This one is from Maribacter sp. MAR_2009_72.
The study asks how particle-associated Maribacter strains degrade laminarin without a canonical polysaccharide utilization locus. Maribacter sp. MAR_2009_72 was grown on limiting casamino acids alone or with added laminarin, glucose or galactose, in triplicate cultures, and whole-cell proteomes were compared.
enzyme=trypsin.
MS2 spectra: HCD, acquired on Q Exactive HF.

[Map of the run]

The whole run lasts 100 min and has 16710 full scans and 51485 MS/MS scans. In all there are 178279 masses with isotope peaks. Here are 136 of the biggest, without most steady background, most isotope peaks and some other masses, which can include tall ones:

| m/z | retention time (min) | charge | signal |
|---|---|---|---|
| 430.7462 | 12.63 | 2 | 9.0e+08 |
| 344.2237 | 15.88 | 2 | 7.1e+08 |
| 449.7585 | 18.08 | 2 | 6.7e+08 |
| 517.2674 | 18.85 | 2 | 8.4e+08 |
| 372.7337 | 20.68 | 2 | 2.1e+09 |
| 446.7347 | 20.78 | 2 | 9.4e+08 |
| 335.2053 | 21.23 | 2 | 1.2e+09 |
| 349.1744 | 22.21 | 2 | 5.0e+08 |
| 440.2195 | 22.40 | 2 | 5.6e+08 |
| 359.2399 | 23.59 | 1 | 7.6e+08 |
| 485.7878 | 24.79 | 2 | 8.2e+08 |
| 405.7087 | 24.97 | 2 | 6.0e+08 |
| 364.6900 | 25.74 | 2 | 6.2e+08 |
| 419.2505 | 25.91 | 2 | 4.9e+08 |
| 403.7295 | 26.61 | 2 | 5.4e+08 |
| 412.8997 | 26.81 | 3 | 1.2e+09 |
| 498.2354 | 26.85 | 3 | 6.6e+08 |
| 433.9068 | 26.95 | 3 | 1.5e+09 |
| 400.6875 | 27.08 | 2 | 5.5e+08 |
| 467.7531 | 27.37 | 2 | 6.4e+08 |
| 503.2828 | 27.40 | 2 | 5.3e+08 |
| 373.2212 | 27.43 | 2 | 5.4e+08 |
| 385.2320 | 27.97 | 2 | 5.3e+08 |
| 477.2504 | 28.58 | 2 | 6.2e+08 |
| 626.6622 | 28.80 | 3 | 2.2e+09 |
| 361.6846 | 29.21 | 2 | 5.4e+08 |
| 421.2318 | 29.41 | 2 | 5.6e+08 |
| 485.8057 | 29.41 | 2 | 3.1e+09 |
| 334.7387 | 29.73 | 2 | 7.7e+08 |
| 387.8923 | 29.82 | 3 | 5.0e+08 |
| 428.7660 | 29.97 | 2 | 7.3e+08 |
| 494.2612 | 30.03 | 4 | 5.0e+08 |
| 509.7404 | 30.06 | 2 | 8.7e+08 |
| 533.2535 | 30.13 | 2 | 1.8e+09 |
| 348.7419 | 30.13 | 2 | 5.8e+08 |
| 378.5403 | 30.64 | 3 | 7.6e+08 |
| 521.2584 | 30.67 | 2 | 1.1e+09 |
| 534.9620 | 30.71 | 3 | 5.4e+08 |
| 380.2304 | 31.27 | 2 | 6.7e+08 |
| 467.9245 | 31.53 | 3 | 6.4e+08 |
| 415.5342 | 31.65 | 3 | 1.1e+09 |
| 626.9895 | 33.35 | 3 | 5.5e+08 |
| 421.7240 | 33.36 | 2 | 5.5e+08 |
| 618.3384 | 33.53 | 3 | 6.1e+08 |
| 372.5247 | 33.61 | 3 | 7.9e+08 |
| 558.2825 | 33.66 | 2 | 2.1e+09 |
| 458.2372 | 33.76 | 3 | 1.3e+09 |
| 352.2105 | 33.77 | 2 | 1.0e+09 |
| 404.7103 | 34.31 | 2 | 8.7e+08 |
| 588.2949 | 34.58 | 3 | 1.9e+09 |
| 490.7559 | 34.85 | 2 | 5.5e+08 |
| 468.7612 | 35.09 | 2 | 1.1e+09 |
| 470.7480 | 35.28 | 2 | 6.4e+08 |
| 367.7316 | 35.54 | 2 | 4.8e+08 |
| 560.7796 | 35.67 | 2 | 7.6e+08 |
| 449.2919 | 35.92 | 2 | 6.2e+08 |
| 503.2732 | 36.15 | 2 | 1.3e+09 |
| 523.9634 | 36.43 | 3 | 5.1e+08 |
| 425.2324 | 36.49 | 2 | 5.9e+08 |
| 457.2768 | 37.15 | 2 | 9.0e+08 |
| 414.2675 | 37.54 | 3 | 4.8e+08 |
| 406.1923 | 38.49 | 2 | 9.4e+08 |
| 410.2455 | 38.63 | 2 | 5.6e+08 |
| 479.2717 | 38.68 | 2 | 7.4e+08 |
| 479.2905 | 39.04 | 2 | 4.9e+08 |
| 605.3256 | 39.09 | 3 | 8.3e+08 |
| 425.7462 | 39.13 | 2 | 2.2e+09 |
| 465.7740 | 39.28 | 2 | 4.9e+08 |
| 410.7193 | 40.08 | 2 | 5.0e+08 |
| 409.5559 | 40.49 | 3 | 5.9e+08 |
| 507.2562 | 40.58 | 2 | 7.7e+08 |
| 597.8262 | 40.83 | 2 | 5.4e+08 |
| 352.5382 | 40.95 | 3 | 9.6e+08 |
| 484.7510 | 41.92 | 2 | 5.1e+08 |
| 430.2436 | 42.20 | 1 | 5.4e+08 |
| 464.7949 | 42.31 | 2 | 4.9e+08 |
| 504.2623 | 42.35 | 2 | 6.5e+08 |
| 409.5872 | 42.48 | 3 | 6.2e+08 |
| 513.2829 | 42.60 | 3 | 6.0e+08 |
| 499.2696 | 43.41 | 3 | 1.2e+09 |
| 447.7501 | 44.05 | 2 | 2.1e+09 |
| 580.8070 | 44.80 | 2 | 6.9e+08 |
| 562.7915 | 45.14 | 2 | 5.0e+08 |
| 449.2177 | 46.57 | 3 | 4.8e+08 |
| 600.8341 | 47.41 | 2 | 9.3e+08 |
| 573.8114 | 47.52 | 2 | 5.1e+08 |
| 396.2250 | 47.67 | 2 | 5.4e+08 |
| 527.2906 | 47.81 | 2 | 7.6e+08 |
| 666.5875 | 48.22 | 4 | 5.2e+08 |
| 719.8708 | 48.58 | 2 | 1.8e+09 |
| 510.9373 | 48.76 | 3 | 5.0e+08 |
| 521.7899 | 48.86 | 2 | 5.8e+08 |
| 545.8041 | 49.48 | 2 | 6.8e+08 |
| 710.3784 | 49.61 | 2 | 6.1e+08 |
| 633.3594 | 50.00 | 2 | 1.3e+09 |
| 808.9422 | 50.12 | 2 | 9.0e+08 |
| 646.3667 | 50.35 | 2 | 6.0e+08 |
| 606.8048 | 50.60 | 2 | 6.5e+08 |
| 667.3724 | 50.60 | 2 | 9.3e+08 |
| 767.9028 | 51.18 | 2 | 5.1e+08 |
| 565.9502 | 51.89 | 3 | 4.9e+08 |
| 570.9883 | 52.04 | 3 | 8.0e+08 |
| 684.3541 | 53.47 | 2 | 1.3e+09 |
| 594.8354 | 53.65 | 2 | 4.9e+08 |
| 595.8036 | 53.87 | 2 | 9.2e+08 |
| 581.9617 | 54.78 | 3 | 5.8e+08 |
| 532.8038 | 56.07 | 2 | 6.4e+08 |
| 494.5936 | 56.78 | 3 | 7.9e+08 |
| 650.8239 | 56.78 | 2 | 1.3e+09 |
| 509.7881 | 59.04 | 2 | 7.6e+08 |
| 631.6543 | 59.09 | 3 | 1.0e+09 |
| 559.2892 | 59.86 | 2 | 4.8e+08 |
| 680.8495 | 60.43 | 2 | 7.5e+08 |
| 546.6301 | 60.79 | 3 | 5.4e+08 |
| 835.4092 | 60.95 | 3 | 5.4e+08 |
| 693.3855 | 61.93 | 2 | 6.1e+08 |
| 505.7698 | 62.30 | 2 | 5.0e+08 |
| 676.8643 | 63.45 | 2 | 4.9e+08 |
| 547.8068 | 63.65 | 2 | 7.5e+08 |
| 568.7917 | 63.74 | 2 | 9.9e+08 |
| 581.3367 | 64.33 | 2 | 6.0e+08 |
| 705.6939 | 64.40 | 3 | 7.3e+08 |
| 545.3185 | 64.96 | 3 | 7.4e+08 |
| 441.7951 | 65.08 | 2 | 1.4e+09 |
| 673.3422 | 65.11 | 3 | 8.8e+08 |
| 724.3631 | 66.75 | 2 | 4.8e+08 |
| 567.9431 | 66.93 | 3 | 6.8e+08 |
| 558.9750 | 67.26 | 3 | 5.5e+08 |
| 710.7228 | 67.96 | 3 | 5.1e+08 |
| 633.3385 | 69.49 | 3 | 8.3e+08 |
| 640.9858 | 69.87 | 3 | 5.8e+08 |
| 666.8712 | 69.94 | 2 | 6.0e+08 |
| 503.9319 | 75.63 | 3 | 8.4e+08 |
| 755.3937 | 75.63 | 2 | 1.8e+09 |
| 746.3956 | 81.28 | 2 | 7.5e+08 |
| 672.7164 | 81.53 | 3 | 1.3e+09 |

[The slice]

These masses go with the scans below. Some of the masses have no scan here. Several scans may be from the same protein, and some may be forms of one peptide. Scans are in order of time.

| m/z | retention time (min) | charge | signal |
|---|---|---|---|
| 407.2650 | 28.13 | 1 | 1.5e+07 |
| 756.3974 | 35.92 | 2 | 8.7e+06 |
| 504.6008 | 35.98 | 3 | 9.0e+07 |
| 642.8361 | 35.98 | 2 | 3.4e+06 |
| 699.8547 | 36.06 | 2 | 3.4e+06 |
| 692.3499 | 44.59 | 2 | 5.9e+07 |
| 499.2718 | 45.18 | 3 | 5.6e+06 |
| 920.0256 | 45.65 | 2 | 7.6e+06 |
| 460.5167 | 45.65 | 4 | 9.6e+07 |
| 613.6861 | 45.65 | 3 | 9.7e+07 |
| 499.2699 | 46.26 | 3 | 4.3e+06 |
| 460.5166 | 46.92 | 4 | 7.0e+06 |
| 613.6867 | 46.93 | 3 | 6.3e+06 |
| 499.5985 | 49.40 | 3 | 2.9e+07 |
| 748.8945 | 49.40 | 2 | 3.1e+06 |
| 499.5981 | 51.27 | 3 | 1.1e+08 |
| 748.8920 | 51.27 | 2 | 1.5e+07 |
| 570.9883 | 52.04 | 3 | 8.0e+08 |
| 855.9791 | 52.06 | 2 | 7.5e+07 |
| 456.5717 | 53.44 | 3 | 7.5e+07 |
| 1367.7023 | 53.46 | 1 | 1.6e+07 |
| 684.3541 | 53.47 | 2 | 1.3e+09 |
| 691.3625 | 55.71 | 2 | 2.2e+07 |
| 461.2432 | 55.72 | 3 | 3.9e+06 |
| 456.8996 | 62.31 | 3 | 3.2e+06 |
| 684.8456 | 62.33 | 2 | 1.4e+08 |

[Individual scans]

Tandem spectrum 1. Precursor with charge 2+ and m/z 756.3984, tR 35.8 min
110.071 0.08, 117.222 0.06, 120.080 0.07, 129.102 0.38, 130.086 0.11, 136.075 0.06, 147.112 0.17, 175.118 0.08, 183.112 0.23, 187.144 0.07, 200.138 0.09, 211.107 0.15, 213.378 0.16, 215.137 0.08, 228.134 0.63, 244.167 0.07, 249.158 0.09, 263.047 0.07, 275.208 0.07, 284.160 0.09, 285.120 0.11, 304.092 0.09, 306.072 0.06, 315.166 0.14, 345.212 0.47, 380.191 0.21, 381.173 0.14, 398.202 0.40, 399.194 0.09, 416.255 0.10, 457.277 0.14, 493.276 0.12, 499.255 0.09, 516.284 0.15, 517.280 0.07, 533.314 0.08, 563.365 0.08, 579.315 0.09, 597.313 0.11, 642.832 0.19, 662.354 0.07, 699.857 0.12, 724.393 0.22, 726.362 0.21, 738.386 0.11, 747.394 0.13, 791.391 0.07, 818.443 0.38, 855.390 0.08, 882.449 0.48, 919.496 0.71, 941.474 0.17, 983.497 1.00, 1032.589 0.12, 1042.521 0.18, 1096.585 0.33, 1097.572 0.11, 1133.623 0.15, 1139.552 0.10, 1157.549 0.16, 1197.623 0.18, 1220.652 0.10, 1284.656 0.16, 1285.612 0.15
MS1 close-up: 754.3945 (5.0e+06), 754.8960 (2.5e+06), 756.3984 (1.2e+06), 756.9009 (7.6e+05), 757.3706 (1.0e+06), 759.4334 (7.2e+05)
Best candidate: LNSTITGVEM(ox)FRK
Confidence in the match: 99%
Source protein: Elongation factor Tu (tuf, A0A1H4J9K4, Maribacter dokdonensis)
Peak annotations: {"147.112": "y1+", "597.313": "y4+", "726.362": "y5+", "882.449": "y7+", "983.497": "y8+", "1096.585": "y9+", "1197.623": "y10+", "1284.656": "y11+", "642.832": "y11++", "699.857": "y12++", "228.134": "b2+", "315.166": "b3+", "129.102": "y1-H2O+", "130.086": "y1-NH3+", "919.496": "y8-CH4SO+", "1133.623": "y10-CH4SO+", "211.107": "b2-NH3+", "398.202": "b4-H2O+", "399.194": "b4-NH3+", "200.138": "a2+", "724.393": "prec-CH4SO++", "747.394": "prec-H2O++", "187.144": "internal-TI-CO", "215.137": "internal-TI", "120.080": "imm F"}

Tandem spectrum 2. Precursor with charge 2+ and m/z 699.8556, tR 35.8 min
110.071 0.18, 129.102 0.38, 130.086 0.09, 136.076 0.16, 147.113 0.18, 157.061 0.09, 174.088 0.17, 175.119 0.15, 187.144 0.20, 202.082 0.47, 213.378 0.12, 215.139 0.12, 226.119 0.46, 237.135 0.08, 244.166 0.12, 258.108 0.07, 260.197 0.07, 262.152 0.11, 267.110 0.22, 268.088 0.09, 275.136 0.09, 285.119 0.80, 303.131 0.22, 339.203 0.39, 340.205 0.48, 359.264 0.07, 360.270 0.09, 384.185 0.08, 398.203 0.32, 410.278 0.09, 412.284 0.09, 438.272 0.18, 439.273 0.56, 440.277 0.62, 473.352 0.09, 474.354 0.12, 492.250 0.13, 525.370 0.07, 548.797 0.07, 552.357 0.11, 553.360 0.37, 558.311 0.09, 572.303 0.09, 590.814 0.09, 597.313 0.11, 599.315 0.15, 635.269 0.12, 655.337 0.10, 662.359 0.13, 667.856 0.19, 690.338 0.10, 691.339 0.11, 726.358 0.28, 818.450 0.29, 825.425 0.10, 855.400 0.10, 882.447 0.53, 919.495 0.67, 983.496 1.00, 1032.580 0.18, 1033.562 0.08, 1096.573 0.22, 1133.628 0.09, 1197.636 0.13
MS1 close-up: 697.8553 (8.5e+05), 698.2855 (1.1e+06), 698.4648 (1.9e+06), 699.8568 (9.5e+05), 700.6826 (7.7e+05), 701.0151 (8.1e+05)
Compared with scan 1, this peptide measures about 113.09 Da lighter. The peaks in common include scan 1's y1+, y4+, y5+, y7+, y8+, y9+ and y10+. Moved by the same mass: scan 1's b3+ to 202.082 (b2+ here).
Best candidate: NSTITGVEM(ox)FRK
Confidence in the match: 99%
Source protein: Elongation factor Tu (tuf, A0A1H4J9K4, Maribacter dokdonensis)
Peak annotations: {"147.113": "y1+", "597.313": "y4+", "726.358": "y5+", "825.425": "y6+", "882.447": "y7+", "983.496": "y8+", "492.250": "y8++", "1096.573": "y9+", "548.797": "y9++", "1197.636": "y10+", "599.315": "y10++", "202.082": "b2+", "303.131": "b3+", "129.102": "y1-H2O+", "130.086": "y1-NH3+", "662.359": "y5-CH4SO+", "818.450": "y7-CH4SO+", "919.495": "y8-CH4SO+", "1032.580": "y9-CH4SO+", "1133.628": "y10-CH4SO+", "285.119": "b3-H2O+", "398.203": "b4-H2O+", "655.337": "b7-H2O+", "174.088": "a2+", "275.136": "a3+", "667.856": "prec-CH4SO++", "691.339": "prec-NH3++"}

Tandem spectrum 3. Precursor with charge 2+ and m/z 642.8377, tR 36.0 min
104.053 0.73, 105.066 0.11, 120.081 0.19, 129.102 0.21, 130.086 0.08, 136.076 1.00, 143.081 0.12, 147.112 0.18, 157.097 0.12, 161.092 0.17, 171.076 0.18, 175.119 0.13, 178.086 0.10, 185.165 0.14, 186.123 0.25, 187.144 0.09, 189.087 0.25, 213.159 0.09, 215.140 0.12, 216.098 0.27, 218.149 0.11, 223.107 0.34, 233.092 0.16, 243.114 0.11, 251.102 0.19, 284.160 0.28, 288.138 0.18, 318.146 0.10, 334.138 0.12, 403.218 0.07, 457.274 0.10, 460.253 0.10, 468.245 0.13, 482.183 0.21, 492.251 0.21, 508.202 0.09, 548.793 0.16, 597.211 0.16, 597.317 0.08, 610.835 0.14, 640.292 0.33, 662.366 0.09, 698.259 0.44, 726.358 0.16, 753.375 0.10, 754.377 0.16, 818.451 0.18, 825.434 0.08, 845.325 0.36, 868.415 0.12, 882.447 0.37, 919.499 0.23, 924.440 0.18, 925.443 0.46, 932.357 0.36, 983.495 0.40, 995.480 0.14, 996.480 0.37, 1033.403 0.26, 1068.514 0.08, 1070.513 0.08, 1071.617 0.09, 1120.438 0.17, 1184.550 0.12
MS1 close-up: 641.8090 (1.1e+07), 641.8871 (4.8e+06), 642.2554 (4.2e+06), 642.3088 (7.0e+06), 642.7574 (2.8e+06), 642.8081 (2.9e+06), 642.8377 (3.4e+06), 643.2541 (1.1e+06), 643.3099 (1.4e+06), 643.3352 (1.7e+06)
Against scan 2, the neutral mass is about 114.04 Da lighter. Recurring here: that scan's y1+, y4+, y5+, y6+, y7+, y8+, y8++ and y9++.
Best candidate: STITGVEM(ox)FRK
Confidence in the match: 99%
Source protein: Elongation factor Tu (tuf, A0A1H4J9K4, Maribacter dokdonensis)
Peak annotations: {"147.112": "y1+", "597.317": "y4+", "726.358": "y5+", "825.434": "y6+", "882.447": "y7+", "983.495": "y8+", "492.251": "y8++", "548.793": "y9++", "189.087": "b2+", "403.218": "b4+", "129.102": "y1-H2O+", "130.086": "y1-NH3+", "818.451": "y7-CH4SO+", "919.499": "y8-CH4SO+", "460.253": "y8-CH4SO++", "171.076": "b2-H2O+", "284.160": "b3-H2O+", "161.092": "a2+", "610.835": "prec-CH4SO++", "104.053": "imm M", "120.081": "imm F"}

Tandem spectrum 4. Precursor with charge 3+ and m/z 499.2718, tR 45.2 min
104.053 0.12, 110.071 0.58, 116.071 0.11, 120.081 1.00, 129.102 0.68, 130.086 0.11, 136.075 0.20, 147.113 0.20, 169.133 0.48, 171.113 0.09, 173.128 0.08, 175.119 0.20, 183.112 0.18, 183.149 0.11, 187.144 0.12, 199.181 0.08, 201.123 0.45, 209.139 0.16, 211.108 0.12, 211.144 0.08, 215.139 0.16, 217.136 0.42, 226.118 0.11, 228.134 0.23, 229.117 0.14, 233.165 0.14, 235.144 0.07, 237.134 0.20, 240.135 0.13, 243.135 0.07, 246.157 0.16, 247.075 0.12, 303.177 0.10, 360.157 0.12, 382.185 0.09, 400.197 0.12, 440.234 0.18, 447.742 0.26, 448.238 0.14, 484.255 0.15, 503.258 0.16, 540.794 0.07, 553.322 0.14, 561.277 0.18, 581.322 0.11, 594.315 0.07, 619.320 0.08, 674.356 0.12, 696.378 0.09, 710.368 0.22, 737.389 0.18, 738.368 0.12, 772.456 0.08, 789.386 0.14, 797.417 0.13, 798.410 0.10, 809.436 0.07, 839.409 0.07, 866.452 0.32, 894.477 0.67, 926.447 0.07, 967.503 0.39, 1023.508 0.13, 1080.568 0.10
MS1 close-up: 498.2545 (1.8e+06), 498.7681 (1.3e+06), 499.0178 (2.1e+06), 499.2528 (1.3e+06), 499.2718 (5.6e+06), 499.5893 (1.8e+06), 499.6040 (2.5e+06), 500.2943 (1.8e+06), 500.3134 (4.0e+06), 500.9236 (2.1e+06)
Compared with scan 1, this peptide measures about 15.99 Da lighter. The peaks in common include scan 1's b2+ and y1+. Moved by the same mass: that scan's y4+ to 581.322, y5+ to 710.368, y7+ to 866.452, y8+ to 967.503.
Best candidate: LNSTITGVEMFRK
Confidence in the match: 99%
Source protein: Elongation factor Tu (tuf, A0A1H4J9K4, Maribacter dokdonensis)
Peak annotations: {"147.113": "y1+", "581.322": "y4+", "710.368": "y5+", "809.436": "y6+", "866.452": "y7+", "967.503": "y8+", "484.255": "y8++", "540.794": "y9++", "228.134": "b2+", "129.102": "y1-H2O+", "130.086": "y1-NH3+", "211.108": "b2-NH3+", "360.157": "internal-VEM", "104.053": "imm M", "120.081": "imm F"}
Likely co-fragmented peptide: HVYVQKPLTHDIWEAR [z=4] - y1+ 175.119, b2+ 237.134, y2+ 246.157, b3+ 400.197, y4+ 561.277, y6+ 789.386, y7+ 926.447

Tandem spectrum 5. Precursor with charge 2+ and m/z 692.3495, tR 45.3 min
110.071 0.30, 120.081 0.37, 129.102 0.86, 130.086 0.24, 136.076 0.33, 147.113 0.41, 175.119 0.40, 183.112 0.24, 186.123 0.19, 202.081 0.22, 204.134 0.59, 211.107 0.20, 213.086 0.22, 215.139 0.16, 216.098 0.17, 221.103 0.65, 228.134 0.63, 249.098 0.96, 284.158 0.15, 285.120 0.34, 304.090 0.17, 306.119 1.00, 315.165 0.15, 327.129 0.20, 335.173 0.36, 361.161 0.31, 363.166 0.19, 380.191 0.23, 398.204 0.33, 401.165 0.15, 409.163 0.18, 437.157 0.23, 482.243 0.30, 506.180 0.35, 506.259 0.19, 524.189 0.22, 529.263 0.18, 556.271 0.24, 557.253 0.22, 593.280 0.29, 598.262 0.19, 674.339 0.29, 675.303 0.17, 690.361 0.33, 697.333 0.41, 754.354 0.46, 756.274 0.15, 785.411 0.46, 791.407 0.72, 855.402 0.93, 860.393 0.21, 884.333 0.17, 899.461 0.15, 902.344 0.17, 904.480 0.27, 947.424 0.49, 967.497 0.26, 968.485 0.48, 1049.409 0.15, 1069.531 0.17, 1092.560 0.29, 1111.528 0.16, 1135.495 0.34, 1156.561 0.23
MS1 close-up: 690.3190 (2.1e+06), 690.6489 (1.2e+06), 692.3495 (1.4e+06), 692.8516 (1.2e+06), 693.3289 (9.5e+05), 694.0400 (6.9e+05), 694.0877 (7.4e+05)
Compared with scan 1, the neutral mass is about 128.10 Da lighter. Recurring here: scan 1's b2+ and b3+. Shifted by that mass: that scan's y5+ to 598.262 (y4+ here), y7+ to 754.354 (y6+ here), y8+ to 855.402 (y7+ here), y9+ to 968.485 (y8+ here), y10+ to 1069.531 (y9+ here).
Best candidate: LNSTITGVEM(ox)FR
Confidence in the match: 99%
Source protein: Elongation factor Tu (tuf, A0A1H4J9K4, Maribacter dokdonensis)
Peak annotations: {"175.119": "y1+", "598.262": "y4+", "697.333": "y5+", "754.354": "y6+", "855.402": "y7+", "968.485": "y8+", "1069.531": "y9+", "1156.561": "y10+", "228.134": "b2+", "315.165": "b3+", "690.361": "y6-CH4SO+", "791.407": "y7-CH4SO+", "1092.560": "y10-CH4SO+", "211.107": "b2-NH3+", "398.204": "b4-H2O+", "120.081": "imm F"}

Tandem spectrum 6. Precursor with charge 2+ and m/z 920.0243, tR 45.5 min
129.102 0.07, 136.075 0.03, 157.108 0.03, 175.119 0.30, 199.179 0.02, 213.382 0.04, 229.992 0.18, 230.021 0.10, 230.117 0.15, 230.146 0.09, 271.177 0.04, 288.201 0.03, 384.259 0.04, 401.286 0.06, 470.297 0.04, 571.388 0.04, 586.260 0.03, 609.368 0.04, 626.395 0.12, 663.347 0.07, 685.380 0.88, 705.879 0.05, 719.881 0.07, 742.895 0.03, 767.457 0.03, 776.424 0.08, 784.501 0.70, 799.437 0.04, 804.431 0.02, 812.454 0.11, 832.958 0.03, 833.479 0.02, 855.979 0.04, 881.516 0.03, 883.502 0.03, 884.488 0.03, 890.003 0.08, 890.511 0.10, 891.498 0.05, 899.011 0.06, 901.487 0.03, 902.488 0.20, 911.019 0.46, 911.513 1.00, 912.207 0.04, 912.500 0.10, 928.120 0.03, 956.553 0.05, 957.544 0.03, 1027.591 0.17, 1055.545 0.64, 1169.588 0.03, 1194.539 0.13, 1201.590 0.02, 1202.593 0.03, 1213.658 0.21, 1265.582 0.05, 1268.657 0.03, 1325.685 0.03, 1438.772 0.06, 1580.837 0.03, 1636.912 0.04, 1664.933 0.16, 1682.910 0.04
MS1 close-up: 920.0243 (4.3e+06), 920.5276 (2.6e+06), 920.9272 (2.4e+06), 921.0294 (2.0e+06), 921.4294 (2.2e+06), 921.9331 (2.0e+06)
Best candidate: KILDRGEAGDNVGILLR
Confidence in the match: 99%
Source protein: Elongation factor Tu (tuf, A0A1H4J9K4, Maribacter dokdonensis)
Peak annotations: {"175.119": "y1+", "288.201": "y2+", "401.286": "y3+", "571.388": "y5+", "784.501": "y7+", "956.553": "y9+", "1027.591": "y10+", "1213.658": "y12+", "685.380": "y13++", "742.895": "y14++", "799.437": "y15++", "855.979": "y16++", "470.297": "b4+", "626.395": "b5+", "812.454": "b7+", "883.502": "b8+", "1055.545": "b10+", "1169.588": "b11+", "1268.657": "b12+", "1325.685": "b13+", "663.347": "b13++", "1438.772": "b14+", "719.881": "b14++", "776.424": "b15++", "1664.933": "b16+", "832.958": "b16++", "157.108": "y1-H2O+", "271.177": "y2-NH3+", "384.259": "y3-NH3+", "881.516": "y8-H2O+", "1580.837": "y15-NH3+", "609.368": "b5-NH3+", "911.019": "prec-H2O++", "911.513": "prec-NH3++"}

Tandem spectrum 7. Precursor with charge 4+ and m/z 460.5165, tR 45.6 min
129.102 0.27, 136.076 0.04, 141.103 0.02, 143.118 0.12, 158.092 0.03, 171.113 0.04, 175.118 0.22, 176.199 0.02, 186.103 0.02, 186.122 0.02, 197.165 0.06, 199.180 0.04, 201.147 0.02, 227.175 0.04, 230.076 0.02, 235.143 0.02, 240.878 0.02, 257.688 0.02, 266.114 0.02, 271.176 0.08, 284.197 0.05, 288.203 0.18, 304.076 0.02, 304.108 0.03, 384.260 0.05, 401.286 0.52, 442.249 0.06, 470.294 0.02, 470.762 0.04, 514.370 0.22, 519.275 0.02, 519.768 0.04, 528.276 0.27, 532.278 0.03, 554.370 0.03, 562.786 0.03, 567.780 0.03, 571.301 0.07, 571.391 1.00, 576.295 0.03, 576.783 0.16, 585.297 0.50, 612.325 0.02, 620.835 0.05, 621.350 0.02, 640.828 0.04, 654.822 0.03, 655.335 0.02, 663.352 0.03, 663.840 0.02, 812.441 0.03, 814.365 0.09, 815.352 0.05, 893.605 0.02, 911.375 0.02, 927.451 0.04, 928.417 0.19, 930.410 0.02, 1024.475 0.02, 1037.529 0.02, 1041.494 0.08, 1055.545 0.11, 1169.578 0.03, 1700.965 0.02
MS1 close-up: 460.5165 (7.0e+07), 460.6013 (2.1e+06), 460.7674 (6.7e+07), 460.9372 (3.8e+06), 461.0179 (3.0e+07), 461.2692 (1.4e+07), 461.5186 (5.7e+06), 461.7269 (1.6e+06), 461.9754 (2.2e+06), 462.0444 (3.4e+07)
Same neutral mass as scan 6, in a different charge state and at about the same time. Recurring here: that scan's b4+, b10+, b11+, y1+, y2+, y3+ and y5+.
Best candidate: KILDRGEAGDNVGILLR
Confidence in the match: 99%
Source protein: Elongation factor Tu (tuf, A0A1H4J9K4, Maribacter dokdonensis)
Peak annotations: {"175.118": "y1+", "288.203": "y2+", "401.286": "y3+", "201.147": "y3++", "514.370": "y4+", "257.688": "y4++", "571.391": "y5+", "470.294": "b4+", "442.249": "b8++", "470.762": "b9++", "1055.545": "b10+", "528.276": "b10++", "1169.578": "b11+", "585.297": "b11++", "158.092": "y1-NH3+", "271.176": "y2-NH3+", "384.260": "y3-NH3+", "554.370": "y5-NH3+", "1037.529": "b10-H2O+", "519.275": "b10-H2O++", "519.768": "b10-NH3++", "576.295": "b11-H2O++", "576.783": "b11-NH3++", "654.822": "b13-NH3++", "143.118": "internal-GI-CO", "171.113": "internal-GI", "199.180": "internal-IL-CO", "227.175": "internal-IL", "230.076": "internal-DN", "284.197": "internal-GIL"}

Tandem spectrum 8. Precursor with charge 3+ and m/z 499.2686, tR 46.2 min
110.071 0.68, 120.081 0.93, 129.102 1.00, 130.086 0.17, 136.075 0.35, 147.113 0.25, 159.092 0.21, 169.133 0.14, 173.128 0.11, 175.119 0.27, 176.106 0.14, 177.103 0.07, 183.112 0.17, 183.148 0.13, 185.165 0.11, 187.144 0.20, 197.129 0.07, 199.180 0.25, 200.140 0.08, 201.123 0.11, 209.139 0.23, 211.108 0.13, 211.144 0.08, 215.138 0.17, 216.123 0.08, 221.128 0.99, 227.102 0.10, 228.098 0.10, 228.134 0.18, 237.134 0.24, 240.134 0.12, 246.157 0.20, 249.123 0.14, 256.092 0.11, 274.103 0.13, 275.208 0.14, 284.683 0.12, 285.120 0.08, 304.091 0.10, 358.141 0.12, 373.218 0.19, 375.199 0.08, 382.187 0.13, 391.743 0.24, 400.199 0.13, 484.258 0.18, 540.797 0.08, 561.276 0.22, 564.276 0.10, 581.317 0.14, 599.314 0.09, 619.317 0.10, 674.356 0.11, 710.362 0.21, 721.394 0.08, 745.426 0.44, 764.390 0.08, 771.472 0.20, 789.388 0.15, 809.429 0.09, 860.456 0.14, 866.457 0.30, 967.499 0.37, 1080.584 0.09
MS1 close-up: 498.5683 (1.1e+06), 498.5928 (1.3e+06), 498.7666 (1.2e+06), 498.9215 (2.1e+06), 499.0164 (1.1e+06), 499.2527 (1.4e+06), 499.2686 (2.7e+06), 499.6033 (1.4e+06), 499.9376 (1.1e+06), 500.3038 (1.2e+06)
The same precursor as scan 4. The peaks in common include that scan's y1+, y4+, y5+, y6+, y7+, y8+, y8++ and y9++.
Best candidate: LNSTITGVEMFRK
Confidence in the match: 99%
Source protein: Elongation factor Tu (tuf, A0A1H4J9K4, Maribacter dokdonensis)
Peak annotations: {"147.113": "y1+", "581.317": "y4+", "710.362": "y5+", "809.429": "y6+", "866.457": "y7+", "967.499": "y8+", "484.258": "y8++", "1080.584": "y9+", "540.797": "y9++", "228.134": "b2+", "129.102": "y1-H2O+", "130.086": "y1-NH3+", "211.108": "b2-NH3+", "200.140": "a2+", "120.081": "imm F"}
Likely co-fragmented peptide: HVYVQKPLTHDIWEAR [z=4] - y1+ 175.119, b2+ 237.134, y2+ 246.157, y3+ 375.199, b3+ 400.199, y4+ 561.276, y5+ 674.356, y6+ 789.388

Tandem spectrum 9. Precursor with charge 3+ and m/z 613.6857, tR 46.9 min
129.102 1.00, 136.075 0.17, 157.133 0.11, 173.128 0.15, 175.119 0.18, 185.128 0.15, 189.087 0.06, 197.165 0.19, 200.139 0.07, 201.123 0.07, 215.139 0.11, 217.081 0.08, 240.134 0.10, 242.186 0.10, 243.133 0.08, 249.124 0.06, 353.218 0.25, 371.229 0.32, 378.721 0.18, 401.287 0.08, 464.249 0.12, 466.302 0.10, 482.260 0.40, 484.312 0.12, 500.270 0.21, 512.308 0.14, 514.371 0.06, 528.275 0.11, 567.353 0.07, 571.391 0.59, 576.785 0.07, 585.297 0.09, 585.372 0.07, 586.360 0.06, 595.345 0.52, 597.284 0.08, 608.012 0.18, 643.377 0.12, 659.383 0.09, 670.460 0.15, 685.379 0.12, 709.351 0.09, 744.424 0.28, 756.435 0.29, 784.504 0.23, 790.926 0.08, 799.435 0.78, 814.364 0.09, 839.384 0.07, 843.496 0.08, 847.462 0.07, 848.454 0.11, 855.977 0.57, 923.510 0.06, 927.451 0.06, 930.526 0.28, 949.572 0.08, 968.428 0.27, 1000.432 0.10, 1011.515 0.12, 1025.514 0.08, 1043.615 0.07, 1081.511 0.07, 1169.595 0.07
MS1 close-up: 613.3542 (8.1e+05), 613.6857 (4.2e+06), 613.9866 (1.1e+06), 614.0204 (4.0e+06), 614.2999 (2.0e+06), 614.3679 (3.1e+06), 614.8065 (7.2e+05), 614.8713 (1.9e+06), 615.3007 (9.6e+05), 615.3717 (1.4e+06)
Same neutral mass as scan 6, at another charge. The peaks in common include that scan's b11+, y1+, y3+, y5+, y7+, y13++, y15++ and y16++.
Best candidate: KILDRGEAGDNVGILLR
Confidence in the match: 99%
Source protein: Elongation factor Tu (tuf, A0A1H4J9K4, Maribacter dokdonensis)
Peak annotations: {"175.119": "y1+", "401.287": "y3+", "514.371": "y4+", "571.391": "y5+", "670.460": "y6+", "784.504": "y7+", "685.379": "y13++", "799.435": "y15++", "855.977": "y16++", "242.186": "b2+", "528.275": "b10++", "1169.595": "b11+", "585.297": "b11++", "790.926": "y15-NH3++", "847.462": "y16-NH3++", "576.785": "b11-NH3++", "608.012": "prec-NH3+++"}
Likely co-fragmented peptide: ALISVTGPTAIGK [z=2] - b2+ 185.128, b5+ 484.312, y7+ 643.377, y8+ 744.424, y9+ 843.496, y10+ 930.526

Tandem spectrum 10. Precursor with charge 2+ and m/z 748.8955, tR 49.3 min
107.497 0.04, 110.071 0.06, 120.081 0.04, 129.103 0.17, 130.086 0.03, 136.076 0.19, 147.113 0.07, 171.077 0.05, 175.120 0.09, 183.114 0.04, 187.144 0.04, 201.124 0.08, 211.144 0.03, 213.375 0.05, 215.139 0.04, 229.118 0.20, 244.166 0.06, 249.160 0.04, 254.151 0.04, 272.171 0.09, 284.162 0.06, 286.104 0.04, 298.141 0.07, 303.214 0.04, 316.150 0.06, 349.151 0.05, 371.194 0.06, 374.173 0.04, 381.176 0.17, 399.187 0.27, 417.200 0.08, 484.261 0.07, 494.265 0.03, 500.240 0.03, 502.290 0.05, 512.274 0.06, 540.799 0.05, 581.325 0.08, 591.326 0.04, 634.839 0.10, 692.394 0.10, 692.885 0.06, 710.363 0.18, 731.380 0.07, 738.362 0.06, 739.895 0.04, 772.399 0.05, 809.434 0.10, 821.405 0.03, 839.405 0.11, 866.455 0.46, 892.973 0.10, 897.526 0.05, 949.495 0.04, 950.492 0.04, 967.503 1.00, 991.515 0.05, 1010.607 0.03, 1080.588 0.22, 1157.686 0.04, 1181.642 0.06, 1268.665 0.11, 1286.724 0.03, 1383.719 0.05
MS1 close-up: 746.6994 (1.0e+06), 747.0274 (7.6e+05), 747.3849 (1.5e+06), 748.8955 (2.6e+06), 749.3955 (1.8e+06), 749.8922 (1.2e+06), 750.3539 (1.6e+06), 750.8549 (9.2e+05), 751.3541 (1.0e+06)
Against scan 4, the neutral mass is about 0.98 Da heavier. The peaks in common include that scan's y1+, y4+, y5+, y6+, y7+, y8+, y8++ and y9++. Shifted by that mass: that scan's b2+ to 229.118.
Best candidate: LN(deam)STITGVEMFRK
Confidence in the match: 98%
Source protein: Elongation factor Tu (tuf, A0A1H4J9K4, Maribacter dokdonensis)
Peak annotations: {"147.113": "y1+", "303.214": "y2+", "581.325": "y4+", "710.363": "y5+", "809.434": "y6+", "866.455": "y7+", "967.503": "y8+", "484.261": "y8++", "1080.588": "y9+", "540.799": "y9++", "1181.642": "y10+", "591.326": "y10++", "1268.665": "y11+", "634.839": "y11++", "229.118": "b2+", "316.150": "b3+", "417.200": "b4+", "129.103": "y1-H2O+", "130.086": "y1-NH3+", "949.495": "y8-H2O+", "950.492": "y8-NH3+", "298.141": "b3-H2O+", "399.187": "b4-H2O+", "512.274": "b5-H2O+", "201.124": "a2+", "739.895": "prec-H2O++", "187.144": "internal-TI-CO", "215.139": "internal-TI", "120.081": "imm F"}

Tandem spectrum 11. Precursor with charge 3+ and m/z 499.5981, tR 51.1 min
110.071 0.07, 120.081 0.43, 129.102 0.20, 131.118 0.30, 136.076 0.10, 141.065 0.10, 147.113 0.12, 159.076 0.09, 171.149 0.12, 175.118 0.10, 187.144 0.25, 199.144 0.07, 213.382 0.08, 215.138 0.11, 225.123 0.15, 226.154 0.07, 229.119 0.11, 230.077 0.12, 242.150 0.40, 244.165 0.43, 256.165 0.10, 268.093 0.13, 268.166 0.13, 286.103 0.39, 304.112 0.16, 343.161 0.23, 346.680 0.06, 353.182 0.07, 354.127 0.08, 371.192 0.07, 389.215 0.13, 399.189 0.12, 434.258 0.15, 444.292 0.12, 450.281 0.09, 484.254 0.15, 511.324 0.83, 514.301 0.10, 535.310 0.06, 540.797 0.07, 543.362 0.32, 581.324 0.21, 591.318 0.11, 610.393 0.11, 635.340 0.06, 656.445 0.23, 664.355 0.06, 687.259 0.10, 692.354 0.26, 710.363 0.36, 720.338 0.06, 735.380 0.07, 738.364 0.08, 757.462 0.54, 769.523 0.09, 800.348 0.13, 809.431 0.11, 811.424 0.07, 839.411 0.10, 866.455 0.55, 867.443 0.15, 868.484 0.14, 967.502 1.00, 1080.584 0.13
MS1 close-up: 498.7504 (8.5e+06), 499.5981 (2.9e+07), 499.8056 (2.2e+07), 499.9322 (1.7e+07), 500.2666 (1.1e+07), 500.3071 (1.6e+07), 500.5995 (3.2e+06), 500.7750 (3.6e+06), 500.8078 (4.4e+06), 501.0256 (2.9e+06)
The same neutral mass as scan 10, at another charge, but 2 min later. Shared peaks include that scan's y5+, y6+, y7+, y8+, y8++, y9+, y9++ and y10++.
Best candidate: LN(deam)STITGVEMFRK
Confidence in the match: 98%
Source protein: Elongation factor Tu (tuf, A0A1H4J9K4, Maribacter dokdonensis)
Peak annotations: {"147.113": "y1+", "450.281": "y3+", "581.324": "y4+", "710.363": "y5+", "809.431": "y6+", "866.455": "y7+", "967.502": "y8+", "484.254": "y8++", "1080.584": "y9+", "540.797": "y9++", "591.318": "y10++", "692.354": "y12++", "229.119": "b2+", "129.102": "y1-H2O+", "346.680": "y5-H2O++", "399.189": "b4-H2O+", "286.103": "internal-N(deam)ST-H2O", "304.112": "internal-N(deam)ST", "120.081": "imm F"}

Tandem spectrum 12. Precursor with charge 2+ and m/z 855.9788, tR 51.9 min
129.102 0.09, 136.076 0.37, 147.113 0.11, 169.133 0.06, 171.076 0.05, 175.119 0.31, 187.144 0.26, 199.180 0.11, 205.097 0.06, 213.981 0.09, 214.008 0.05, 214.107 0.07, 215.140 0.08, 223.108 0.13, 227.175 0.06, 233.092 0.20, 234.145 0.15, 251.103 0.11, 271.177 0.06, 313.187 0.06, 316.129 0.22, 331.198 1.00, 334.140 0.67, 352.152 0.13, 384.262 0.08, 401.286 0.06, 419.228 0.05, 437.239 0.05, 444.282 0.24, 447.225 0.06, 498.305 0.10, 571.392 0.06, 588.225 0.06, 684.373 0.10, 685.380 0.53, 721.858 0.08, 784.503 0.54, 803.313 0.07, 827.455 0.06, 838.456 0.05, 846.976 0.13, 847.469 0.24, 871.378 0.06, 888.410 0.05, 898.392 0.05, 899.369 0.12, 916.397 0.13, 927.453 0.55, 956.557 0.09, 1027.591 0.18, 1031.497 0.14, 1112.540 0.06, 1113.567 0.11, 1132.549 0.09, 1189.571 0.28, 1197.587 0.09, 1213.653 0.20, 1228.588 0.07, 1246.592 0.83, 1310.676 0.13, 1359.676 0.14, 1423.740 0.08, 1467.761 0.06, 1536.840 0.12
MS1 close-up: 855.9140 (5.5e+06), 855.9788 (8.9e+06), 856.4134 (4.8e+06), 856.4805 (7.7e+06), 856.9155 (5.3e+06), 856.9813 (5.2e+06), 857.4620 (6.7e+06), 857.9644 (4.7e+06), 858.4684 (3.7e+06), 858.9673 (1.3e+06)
Relative to scan 6, the neutral mass is about 128.09 Da lighter. Shared peaks include that scan's y1+, y3+, y5+, y7+, y9+, y10+, y12+ and y13++. Moved by the same mass: that scan's b5+ to 498.305 (b4+ here), b7+ to 684.373 (b6+ here), b10+ to 927.453 (b9+ here), b13+ to 1197.587 (b12+ here), b14+ to 1310.676 (b13+ here).
Best candidate: ILDRGEAGDNVGILLR
Confidence in the match: 99%
Source protein: Elongation factor Tu (tuf, A0A1H4J9K4, Maribacter dokdonensis)
Peak annotations: {"175.119": "y1+", "401.286": "y3+", "571.392": "y5+", "784.503": "y7+", "956.557": "y9+", "1027.591": "y10+", "1213.653": "y12+", "685.380": "y13++", "227.175": "b2+", "498.305": "b4+", "684.373": "b6+", "927.453": "b9+", "1197.587": "b12+", "1310.676": "b13+", "1423.740": "b14+", "1536.840": "b15+", "271.177": "y2-NH3+", "384.262": "y3-NH3+", "1467.761": "y14-NH3+", "199.180": "a2+", "846.976": "prec-H2O++", "847.469": "prec-NH3++"}

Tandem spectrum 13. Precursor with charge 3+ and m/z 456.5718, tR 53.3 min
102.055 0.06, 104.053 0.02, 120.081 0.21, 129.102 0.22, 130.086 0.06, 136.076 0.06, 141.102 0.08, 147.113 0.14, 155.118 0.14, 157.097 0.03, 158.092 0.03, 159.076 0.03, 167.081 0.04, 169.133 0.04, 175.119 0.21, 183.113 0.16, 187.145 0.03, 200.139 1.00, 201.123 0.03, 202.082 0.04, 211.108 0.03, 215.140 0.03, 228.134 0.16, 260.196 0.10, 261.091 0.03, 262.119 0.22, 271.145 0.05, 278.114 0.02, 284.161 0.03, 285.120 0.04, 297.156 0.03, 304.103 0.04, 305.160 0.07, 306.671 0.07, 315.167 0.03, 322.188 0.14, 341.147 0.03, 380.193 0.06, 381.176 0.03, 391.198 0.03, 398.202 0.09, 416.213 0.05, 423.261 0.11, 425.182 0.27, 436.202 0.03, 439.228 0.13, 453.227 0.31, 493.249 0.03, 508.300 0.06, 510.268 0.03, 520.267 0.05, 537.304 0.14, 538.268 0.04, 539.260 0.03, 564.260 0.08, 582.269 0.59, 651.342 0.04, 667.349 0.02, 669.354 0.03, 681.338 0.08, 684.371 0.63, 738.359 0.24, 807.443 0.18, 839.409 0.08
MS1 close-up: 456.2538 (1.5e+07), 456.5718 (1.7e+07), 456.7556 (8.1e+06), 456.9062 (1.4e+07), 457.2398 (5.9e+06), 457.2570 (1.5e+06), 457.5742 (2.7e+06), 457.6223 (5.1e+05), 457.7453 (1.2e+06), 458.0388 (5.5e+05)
Against scan 5, the neutral mass is about 15.99 Da lighter. Shared peaks include that scan's b2+, b3+ and y1+. Shifted by that mass: scan 5's y4+ to 582.269, y5+ to 681.338, y6+ to 738.359, y7+ to 839.409.
Best candidate: LNSTITGVEMFR
Confidence in the match: 99%
Source protein: Elongation factor Tu (tuf, A0A1H4J9K4, Maribacter dokdonensis)
Peak annotations: {"175.119": "y1+", "322.188": "y2+", "453.227": "y3+", "582.269": "y4+", "681.338": "y5+", "738.359": "y6+", "839.409": "y7+", "228.134": "b2+", "315.167": "b3+", "416.213": "b4+", "158.092": "y1-NH3+", "305.160": "y2-NH3+", "436.202": "y3-NH3+", "564.260": "y4-H2O+", "211.108": "b2-NH3+", "297.156": "b3-H2O+", "398.202": "b4-H2O+", "669.354": "b7-H2O+", "200.139": "a2+", "129.102": "internal-GV-CO", "157.097": "internal-GV", "159.076": "internal-TG", "187.145": "internal-TI-CO", "202.082": "internal-NS", "215.140": "internal-TI", "261.091": "internal-EM", "102.055": "imm E", "104.053": "imm M", "120.081": "imm F"}

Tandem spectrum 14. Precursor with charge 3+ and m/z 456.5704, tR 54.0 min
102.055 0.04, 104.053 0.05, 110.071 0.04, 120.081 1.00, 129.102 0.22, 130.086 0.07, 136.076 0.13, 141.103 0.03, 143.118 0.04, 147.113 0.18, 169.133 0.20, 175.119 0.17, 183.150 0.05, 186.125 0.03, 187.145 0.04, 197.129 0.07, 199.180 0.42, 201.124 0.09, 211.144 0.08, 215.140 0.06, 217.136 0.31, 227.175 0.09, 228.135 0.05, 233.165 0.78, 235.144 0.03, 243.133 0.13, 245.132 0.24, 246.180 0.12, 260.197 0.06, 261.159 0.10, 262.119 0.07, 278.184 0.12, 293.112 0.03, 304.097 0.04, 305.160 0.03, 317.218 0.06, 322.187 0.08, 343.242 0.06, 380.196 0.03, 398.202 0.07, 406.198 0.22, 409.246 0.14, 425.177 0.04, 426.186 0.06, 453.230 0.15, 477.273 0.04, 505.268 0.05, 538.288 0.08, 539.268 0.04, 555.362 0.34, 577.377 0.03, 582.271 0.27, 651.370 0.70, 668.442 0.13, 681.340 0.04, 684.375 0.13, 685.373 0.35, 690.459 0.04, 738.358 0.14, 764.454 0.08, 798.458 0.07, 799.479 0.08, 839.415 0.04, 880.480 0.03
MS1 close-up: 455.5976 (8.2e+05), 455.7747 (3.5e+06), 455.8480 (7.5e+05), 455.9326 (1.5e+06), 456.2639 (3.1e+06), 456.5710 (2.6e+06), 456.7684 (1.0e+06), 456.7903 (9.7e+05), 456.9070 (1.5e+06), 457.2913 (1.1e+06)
The same precursor as scan 13. The peaks in common include scan 13's b2+, y1+, y2+, y3+, y4+, y5+, y6+ and y7+.
Best candidate: LNSTITGVEMFR
Confidence in the match: 99%
Source protein: Elongation factor Tu (tuf, A0A1H4J9K4, Maribacter dokdonensis)
Peak annotations: {"175.119": "y1+", "322.187": "y2+", "453.230": "y3+", "582.271": "y4+", "681.340": "y5+", "738.358": "y6+", "839.415": "y7+", "228.135": "b2+", "305.160": "y2-NH3+", "398.202": "b4-H2O+", "102.055": "imm E", "104.053": "imm M", "120.081": "imm F"}

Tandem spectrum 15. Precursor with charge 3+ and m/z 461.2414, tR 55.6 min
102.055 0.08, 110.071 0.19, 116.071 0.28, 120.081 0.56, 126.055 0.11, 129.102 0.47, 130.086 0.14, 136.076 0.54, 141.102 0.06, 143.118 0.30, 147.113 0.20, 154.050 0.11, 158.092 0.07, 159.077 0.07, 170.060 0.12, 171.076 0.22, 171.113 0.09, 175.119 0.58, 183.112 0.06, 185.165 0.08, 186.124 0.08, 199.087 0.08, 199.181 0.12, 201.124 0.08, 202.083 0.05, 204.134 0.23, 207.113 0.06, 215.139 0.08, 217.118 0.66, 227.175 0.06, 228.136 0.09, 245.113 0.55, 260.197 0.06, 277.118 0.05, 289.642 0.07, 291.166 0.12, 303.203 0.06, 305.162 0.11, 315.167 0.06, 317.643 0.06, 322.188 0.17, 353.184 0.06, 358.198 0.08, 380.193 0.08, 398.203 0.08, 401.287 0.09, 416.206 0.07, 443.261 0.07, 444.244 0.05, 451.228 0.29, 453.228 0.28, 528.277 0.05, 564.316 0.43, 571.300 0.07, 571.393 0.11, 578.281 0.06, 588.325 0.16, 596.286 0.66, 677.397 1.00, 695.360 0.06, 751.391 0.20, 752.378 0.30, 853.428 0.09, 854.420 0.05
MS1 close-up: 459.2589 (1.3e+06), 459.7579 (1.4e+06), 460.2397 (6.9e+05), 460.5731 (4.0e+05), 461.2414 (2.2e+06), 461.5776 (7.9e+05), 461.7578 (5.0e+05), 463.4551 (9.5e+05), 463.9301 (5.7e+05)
Against scan 13, the neutral mass is about 14.01 Da heavier. Recurring here: scan 13's b2+, b3+, y1+, y2+ and y3+. Moved by the same mass: scan 13's y4+ to 596.286, y5+ to 695.360, y6+ to 752.378, y7+ to 853.428.
Best candidate: LNSTITGVE(me)MFR
Confidence in the match: 90%
Source protein: Elongation factor Tu (tuf, A0A1H4J9K4, Maribacter dokdonensis)
Peak annotations: {"175.119": "y1+", "322.188": "y2+", "453.228": "y3+", "596.286": "y4+", "695.360": "y5+", "752.378": "y6+", "853.428": "y7+", "228.136": "b2+", "315.167": "b3+", "158.092": "y1-NH3+", "305.162": "y2-NH3+", "578.281": "y4-H2O+", "289.642": "y4-H2O++", "398.203": "b4-H2O+", "120.081": "imm F"}

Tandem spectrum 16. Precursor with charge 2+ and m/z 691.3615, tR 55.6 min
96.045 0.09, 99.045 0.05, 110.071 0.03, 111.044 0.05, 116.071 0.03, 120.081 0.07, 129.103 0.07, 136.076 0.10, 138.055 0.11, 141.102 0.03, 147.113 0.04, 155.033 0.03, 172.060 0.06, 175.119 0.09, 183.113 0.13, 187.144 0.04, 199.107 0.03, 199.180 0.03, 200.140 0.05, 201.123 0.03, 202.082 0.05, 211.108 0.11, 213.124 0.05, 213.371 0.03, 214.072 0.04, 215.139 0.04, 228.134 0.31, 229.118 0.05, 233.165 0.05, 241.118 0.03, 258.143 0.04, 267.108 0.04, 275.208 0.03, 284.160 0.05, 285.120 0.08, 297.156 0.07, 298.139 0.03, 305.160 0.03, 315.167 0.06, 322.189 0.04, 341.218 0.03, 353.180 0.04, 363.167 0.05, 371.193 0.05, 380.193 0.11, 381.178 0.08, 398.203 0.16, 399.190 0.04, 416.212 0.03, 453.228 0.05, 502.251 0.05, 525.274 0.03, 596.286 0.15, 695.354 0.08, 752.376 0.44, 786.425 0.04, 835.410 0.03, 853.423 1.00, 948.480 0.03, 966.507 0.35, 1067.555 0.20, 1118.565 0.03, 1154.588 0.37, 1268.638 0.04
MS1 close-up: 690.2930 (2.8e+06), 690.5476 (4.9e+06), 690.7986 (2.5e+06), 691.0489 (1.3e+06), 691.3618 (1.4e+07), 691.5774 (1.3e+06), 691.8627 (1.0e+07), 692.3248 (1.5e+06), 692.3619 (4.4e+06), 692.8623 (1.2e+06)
Same neutral mass as scan 15, in a different charge state and at about the same time. Recurring here: that scan's b3+, y1+, y2+, y3+, y4+, y5+, y6+ and y7+.
Best candidate: LNSTITGVE(me)MFR
Confidence in the match: 90%
Source protein: Elongation factor Tu (tuf, A0A1H4J9K4, Maribacter dokdonensis)
Peak annotations: {"175.119": "y1+", "322.189": "y2+", "453.228": "y3+", "596.286": "y4+", "695.354": "y5+", "752.376": "y6+", "853.423": "y7+", "966.507": "y8+", "1067.555": "y9+", "1154.588": "y10+", "1268.638": "y11+", "228.134": "b2+", "315.167": "b3+", "416.212": "b4+", "305.160": "y2-NH3+", "835.410": "y7-H2O+", "525.274": "y9-H2O++", "211.108": "b2-NH3+", "297.156": "b3-H2O+", "298.139": "b3-NH3+", "398.203": "b4-H2O+", "399.190": "b4-NH3+", "200.140": "a2+", "187.144": "internal-TI-CO", "202.082": "internal-NS", "215.139": "internal-TI", "258.143": "internal-TGV", "120.081": "imm F"}

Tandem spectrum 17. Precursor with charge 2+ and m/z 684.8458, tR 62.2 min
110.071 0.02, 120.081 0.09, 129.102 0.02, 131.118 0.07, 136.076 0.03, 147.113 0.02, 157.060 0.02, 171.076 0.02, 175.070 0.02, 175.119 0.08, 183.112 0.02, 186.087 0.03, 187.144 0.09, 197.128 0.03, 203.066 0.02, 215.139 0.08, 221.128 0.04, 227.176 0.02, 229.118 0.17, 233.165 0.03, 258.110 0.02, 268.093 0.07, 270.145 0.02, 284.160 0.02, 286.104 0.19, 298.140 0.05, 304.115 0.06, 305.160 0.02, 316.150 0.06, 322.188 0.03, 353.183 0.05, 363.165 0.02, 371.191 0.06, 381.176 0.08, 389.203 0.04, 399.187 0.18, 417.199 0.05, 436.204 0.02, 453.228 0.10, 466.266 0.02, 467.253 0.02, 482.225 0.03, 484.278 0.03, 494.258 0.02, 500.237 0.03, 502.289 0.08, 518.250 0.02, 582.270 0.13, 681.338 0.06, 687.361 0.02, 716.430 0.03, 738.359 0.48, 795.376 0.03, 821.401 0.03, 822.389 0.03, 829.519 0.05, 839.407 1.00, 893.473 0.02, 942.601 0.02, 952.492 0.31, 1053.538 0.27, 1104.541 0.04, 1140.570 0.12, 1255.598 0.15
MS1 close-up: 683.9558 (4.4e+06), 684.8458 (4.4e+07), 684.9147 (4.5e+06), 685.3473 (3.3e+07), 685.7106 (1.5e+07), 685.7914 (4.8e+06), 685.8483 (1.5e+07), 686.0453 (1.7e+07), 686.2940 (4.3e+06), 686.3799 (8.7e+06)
Relative to scan 13, the neutral mass is about 0.98 Da heavier. Recurring here: that scan's y1+, y2+, y3+, y4+, y5+, y6+ and y7+. Moved by the same mass: that scan's b2+ to 229.118, b3+ to 316.150, b4+ to 417.199.
Best candidate: LN(deam)STITGVEMFR
Confidence in the match: 99%
Source protein: Elongation factor Tu (tuf, A0A1H4J9K4, Maribacter dokdonensis)
Peak annotations: {"175.119": "y1+", "322.188": "y2+", "453.228": "y3+", "582.270": "y4+", "681.338": "y5+", "738.359": "y6+", "839.407": "y7+", "952.492": "y8+", "1053.538": "y9+", "1140.570": "y10+", "1255.598": "y11+", "229.118": "b2+", "316.150": "b3+", "417.199": "b4+", "305.160": "y2-NH3+", "436.204": "y3-NH3+", "821.401": "y7-H2O+", "822.389": "y7-NH3+", "298.140": "b3-H2O+", "399.187": "b4-H2O+", "389.203": "a4+", "175.070": "internal-N(deam)S-CO", "187.144": "internal-TI-CO", "197.128": "internal-TI-H2O", "203.066": "internal-N(deam)S", "215.139": "internal-TI", "286.104": "internal-N(deam)ST-H2O", "304.115": "internal-N(deam)ST", "120.081": "imm F"}

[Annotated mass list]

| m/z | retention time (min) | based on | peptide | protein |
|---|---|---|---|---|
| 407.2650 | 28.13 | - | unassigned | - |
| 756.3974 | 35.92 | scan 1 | LNSTITGVEM(ox)FRK | tuf |
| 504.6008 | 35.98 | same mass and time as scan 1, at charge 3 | LNSTITGVEM(ox)FRK | tuf |
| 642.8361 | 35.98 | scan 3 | STITGVEM(ox)FRK | tuf |
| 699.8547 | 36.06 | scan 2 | NSTITGVEM(ox)FRK | tuf |
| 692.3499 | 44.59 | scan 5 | LNSTITGVEM(ox)FR | tuf |
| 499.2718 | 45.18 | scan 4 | LNSTITGVEMFRK | tuf |
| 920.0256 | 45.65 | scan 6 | KILDRGEAGDNVGILLR | tuf |
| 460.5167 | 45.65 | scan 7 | KILDRGEAGDNVGILLR | tuf |
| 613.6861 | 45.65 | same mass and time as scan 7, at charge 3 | KILDRGEAGDNVGILLR | tuf |
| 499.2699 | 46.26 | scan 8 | LNSTITGVEMFRK | tuf |
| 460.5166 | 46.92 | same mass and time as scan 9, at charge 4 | KILDRGEAGDNVGILLR | tuf |
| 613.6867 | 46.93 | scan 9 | KILDRGEAGDNVGILLR | tuf |
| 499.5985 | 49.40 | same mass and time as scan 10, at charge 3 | LN(deam)STITGVEMFRK | tuf |
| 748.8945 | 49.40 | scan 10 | LN(deam)STITGVEMFRK | tuf |
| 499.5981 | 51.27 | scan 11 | LN(deam)STITGVEMFRK | tuf |
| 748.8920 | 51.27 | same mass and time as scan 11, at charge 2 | LN(deam)STITGVEMFRK | tuf |
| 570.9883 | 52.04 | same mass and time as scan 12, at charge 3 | ILDRGEAGDNVGILLR | tuf |
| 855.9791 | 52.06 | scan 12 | ILDRGEAGDNVGILLR | tuf |
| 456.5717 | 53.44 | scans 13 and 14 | LNSTITGVEMFR | tuf |
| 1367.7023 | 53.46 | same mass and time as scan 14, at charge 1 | LNSTITGVEMFR | tuf |
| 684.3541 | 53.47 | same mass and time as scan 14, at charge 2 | LNSTITGVEMFR | tuf |
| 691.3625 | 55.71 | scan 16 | LNSTITGVE(me)MFR | tuf |
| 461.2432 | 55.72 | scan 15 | LNSTITGVE(me)MFR | tuf |
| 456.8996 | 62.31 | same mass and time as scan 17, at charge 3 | LN(deam)STITGVEMFR | tuf |
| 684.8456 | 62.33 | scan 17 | LN(deam)STITGVEMFR | tuf |

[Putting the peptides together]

- Scans 1, 2, 3, 4, 5, 6, 7, 8, 9, 10, 11, 12, 13, 14, 15, 16 and 17: 6 peptides of Elongation factor Tu (tuf, A0A1H4J9K4, Maribacter dokdonensis). These scans cover residues 253-281 of its 395 residues.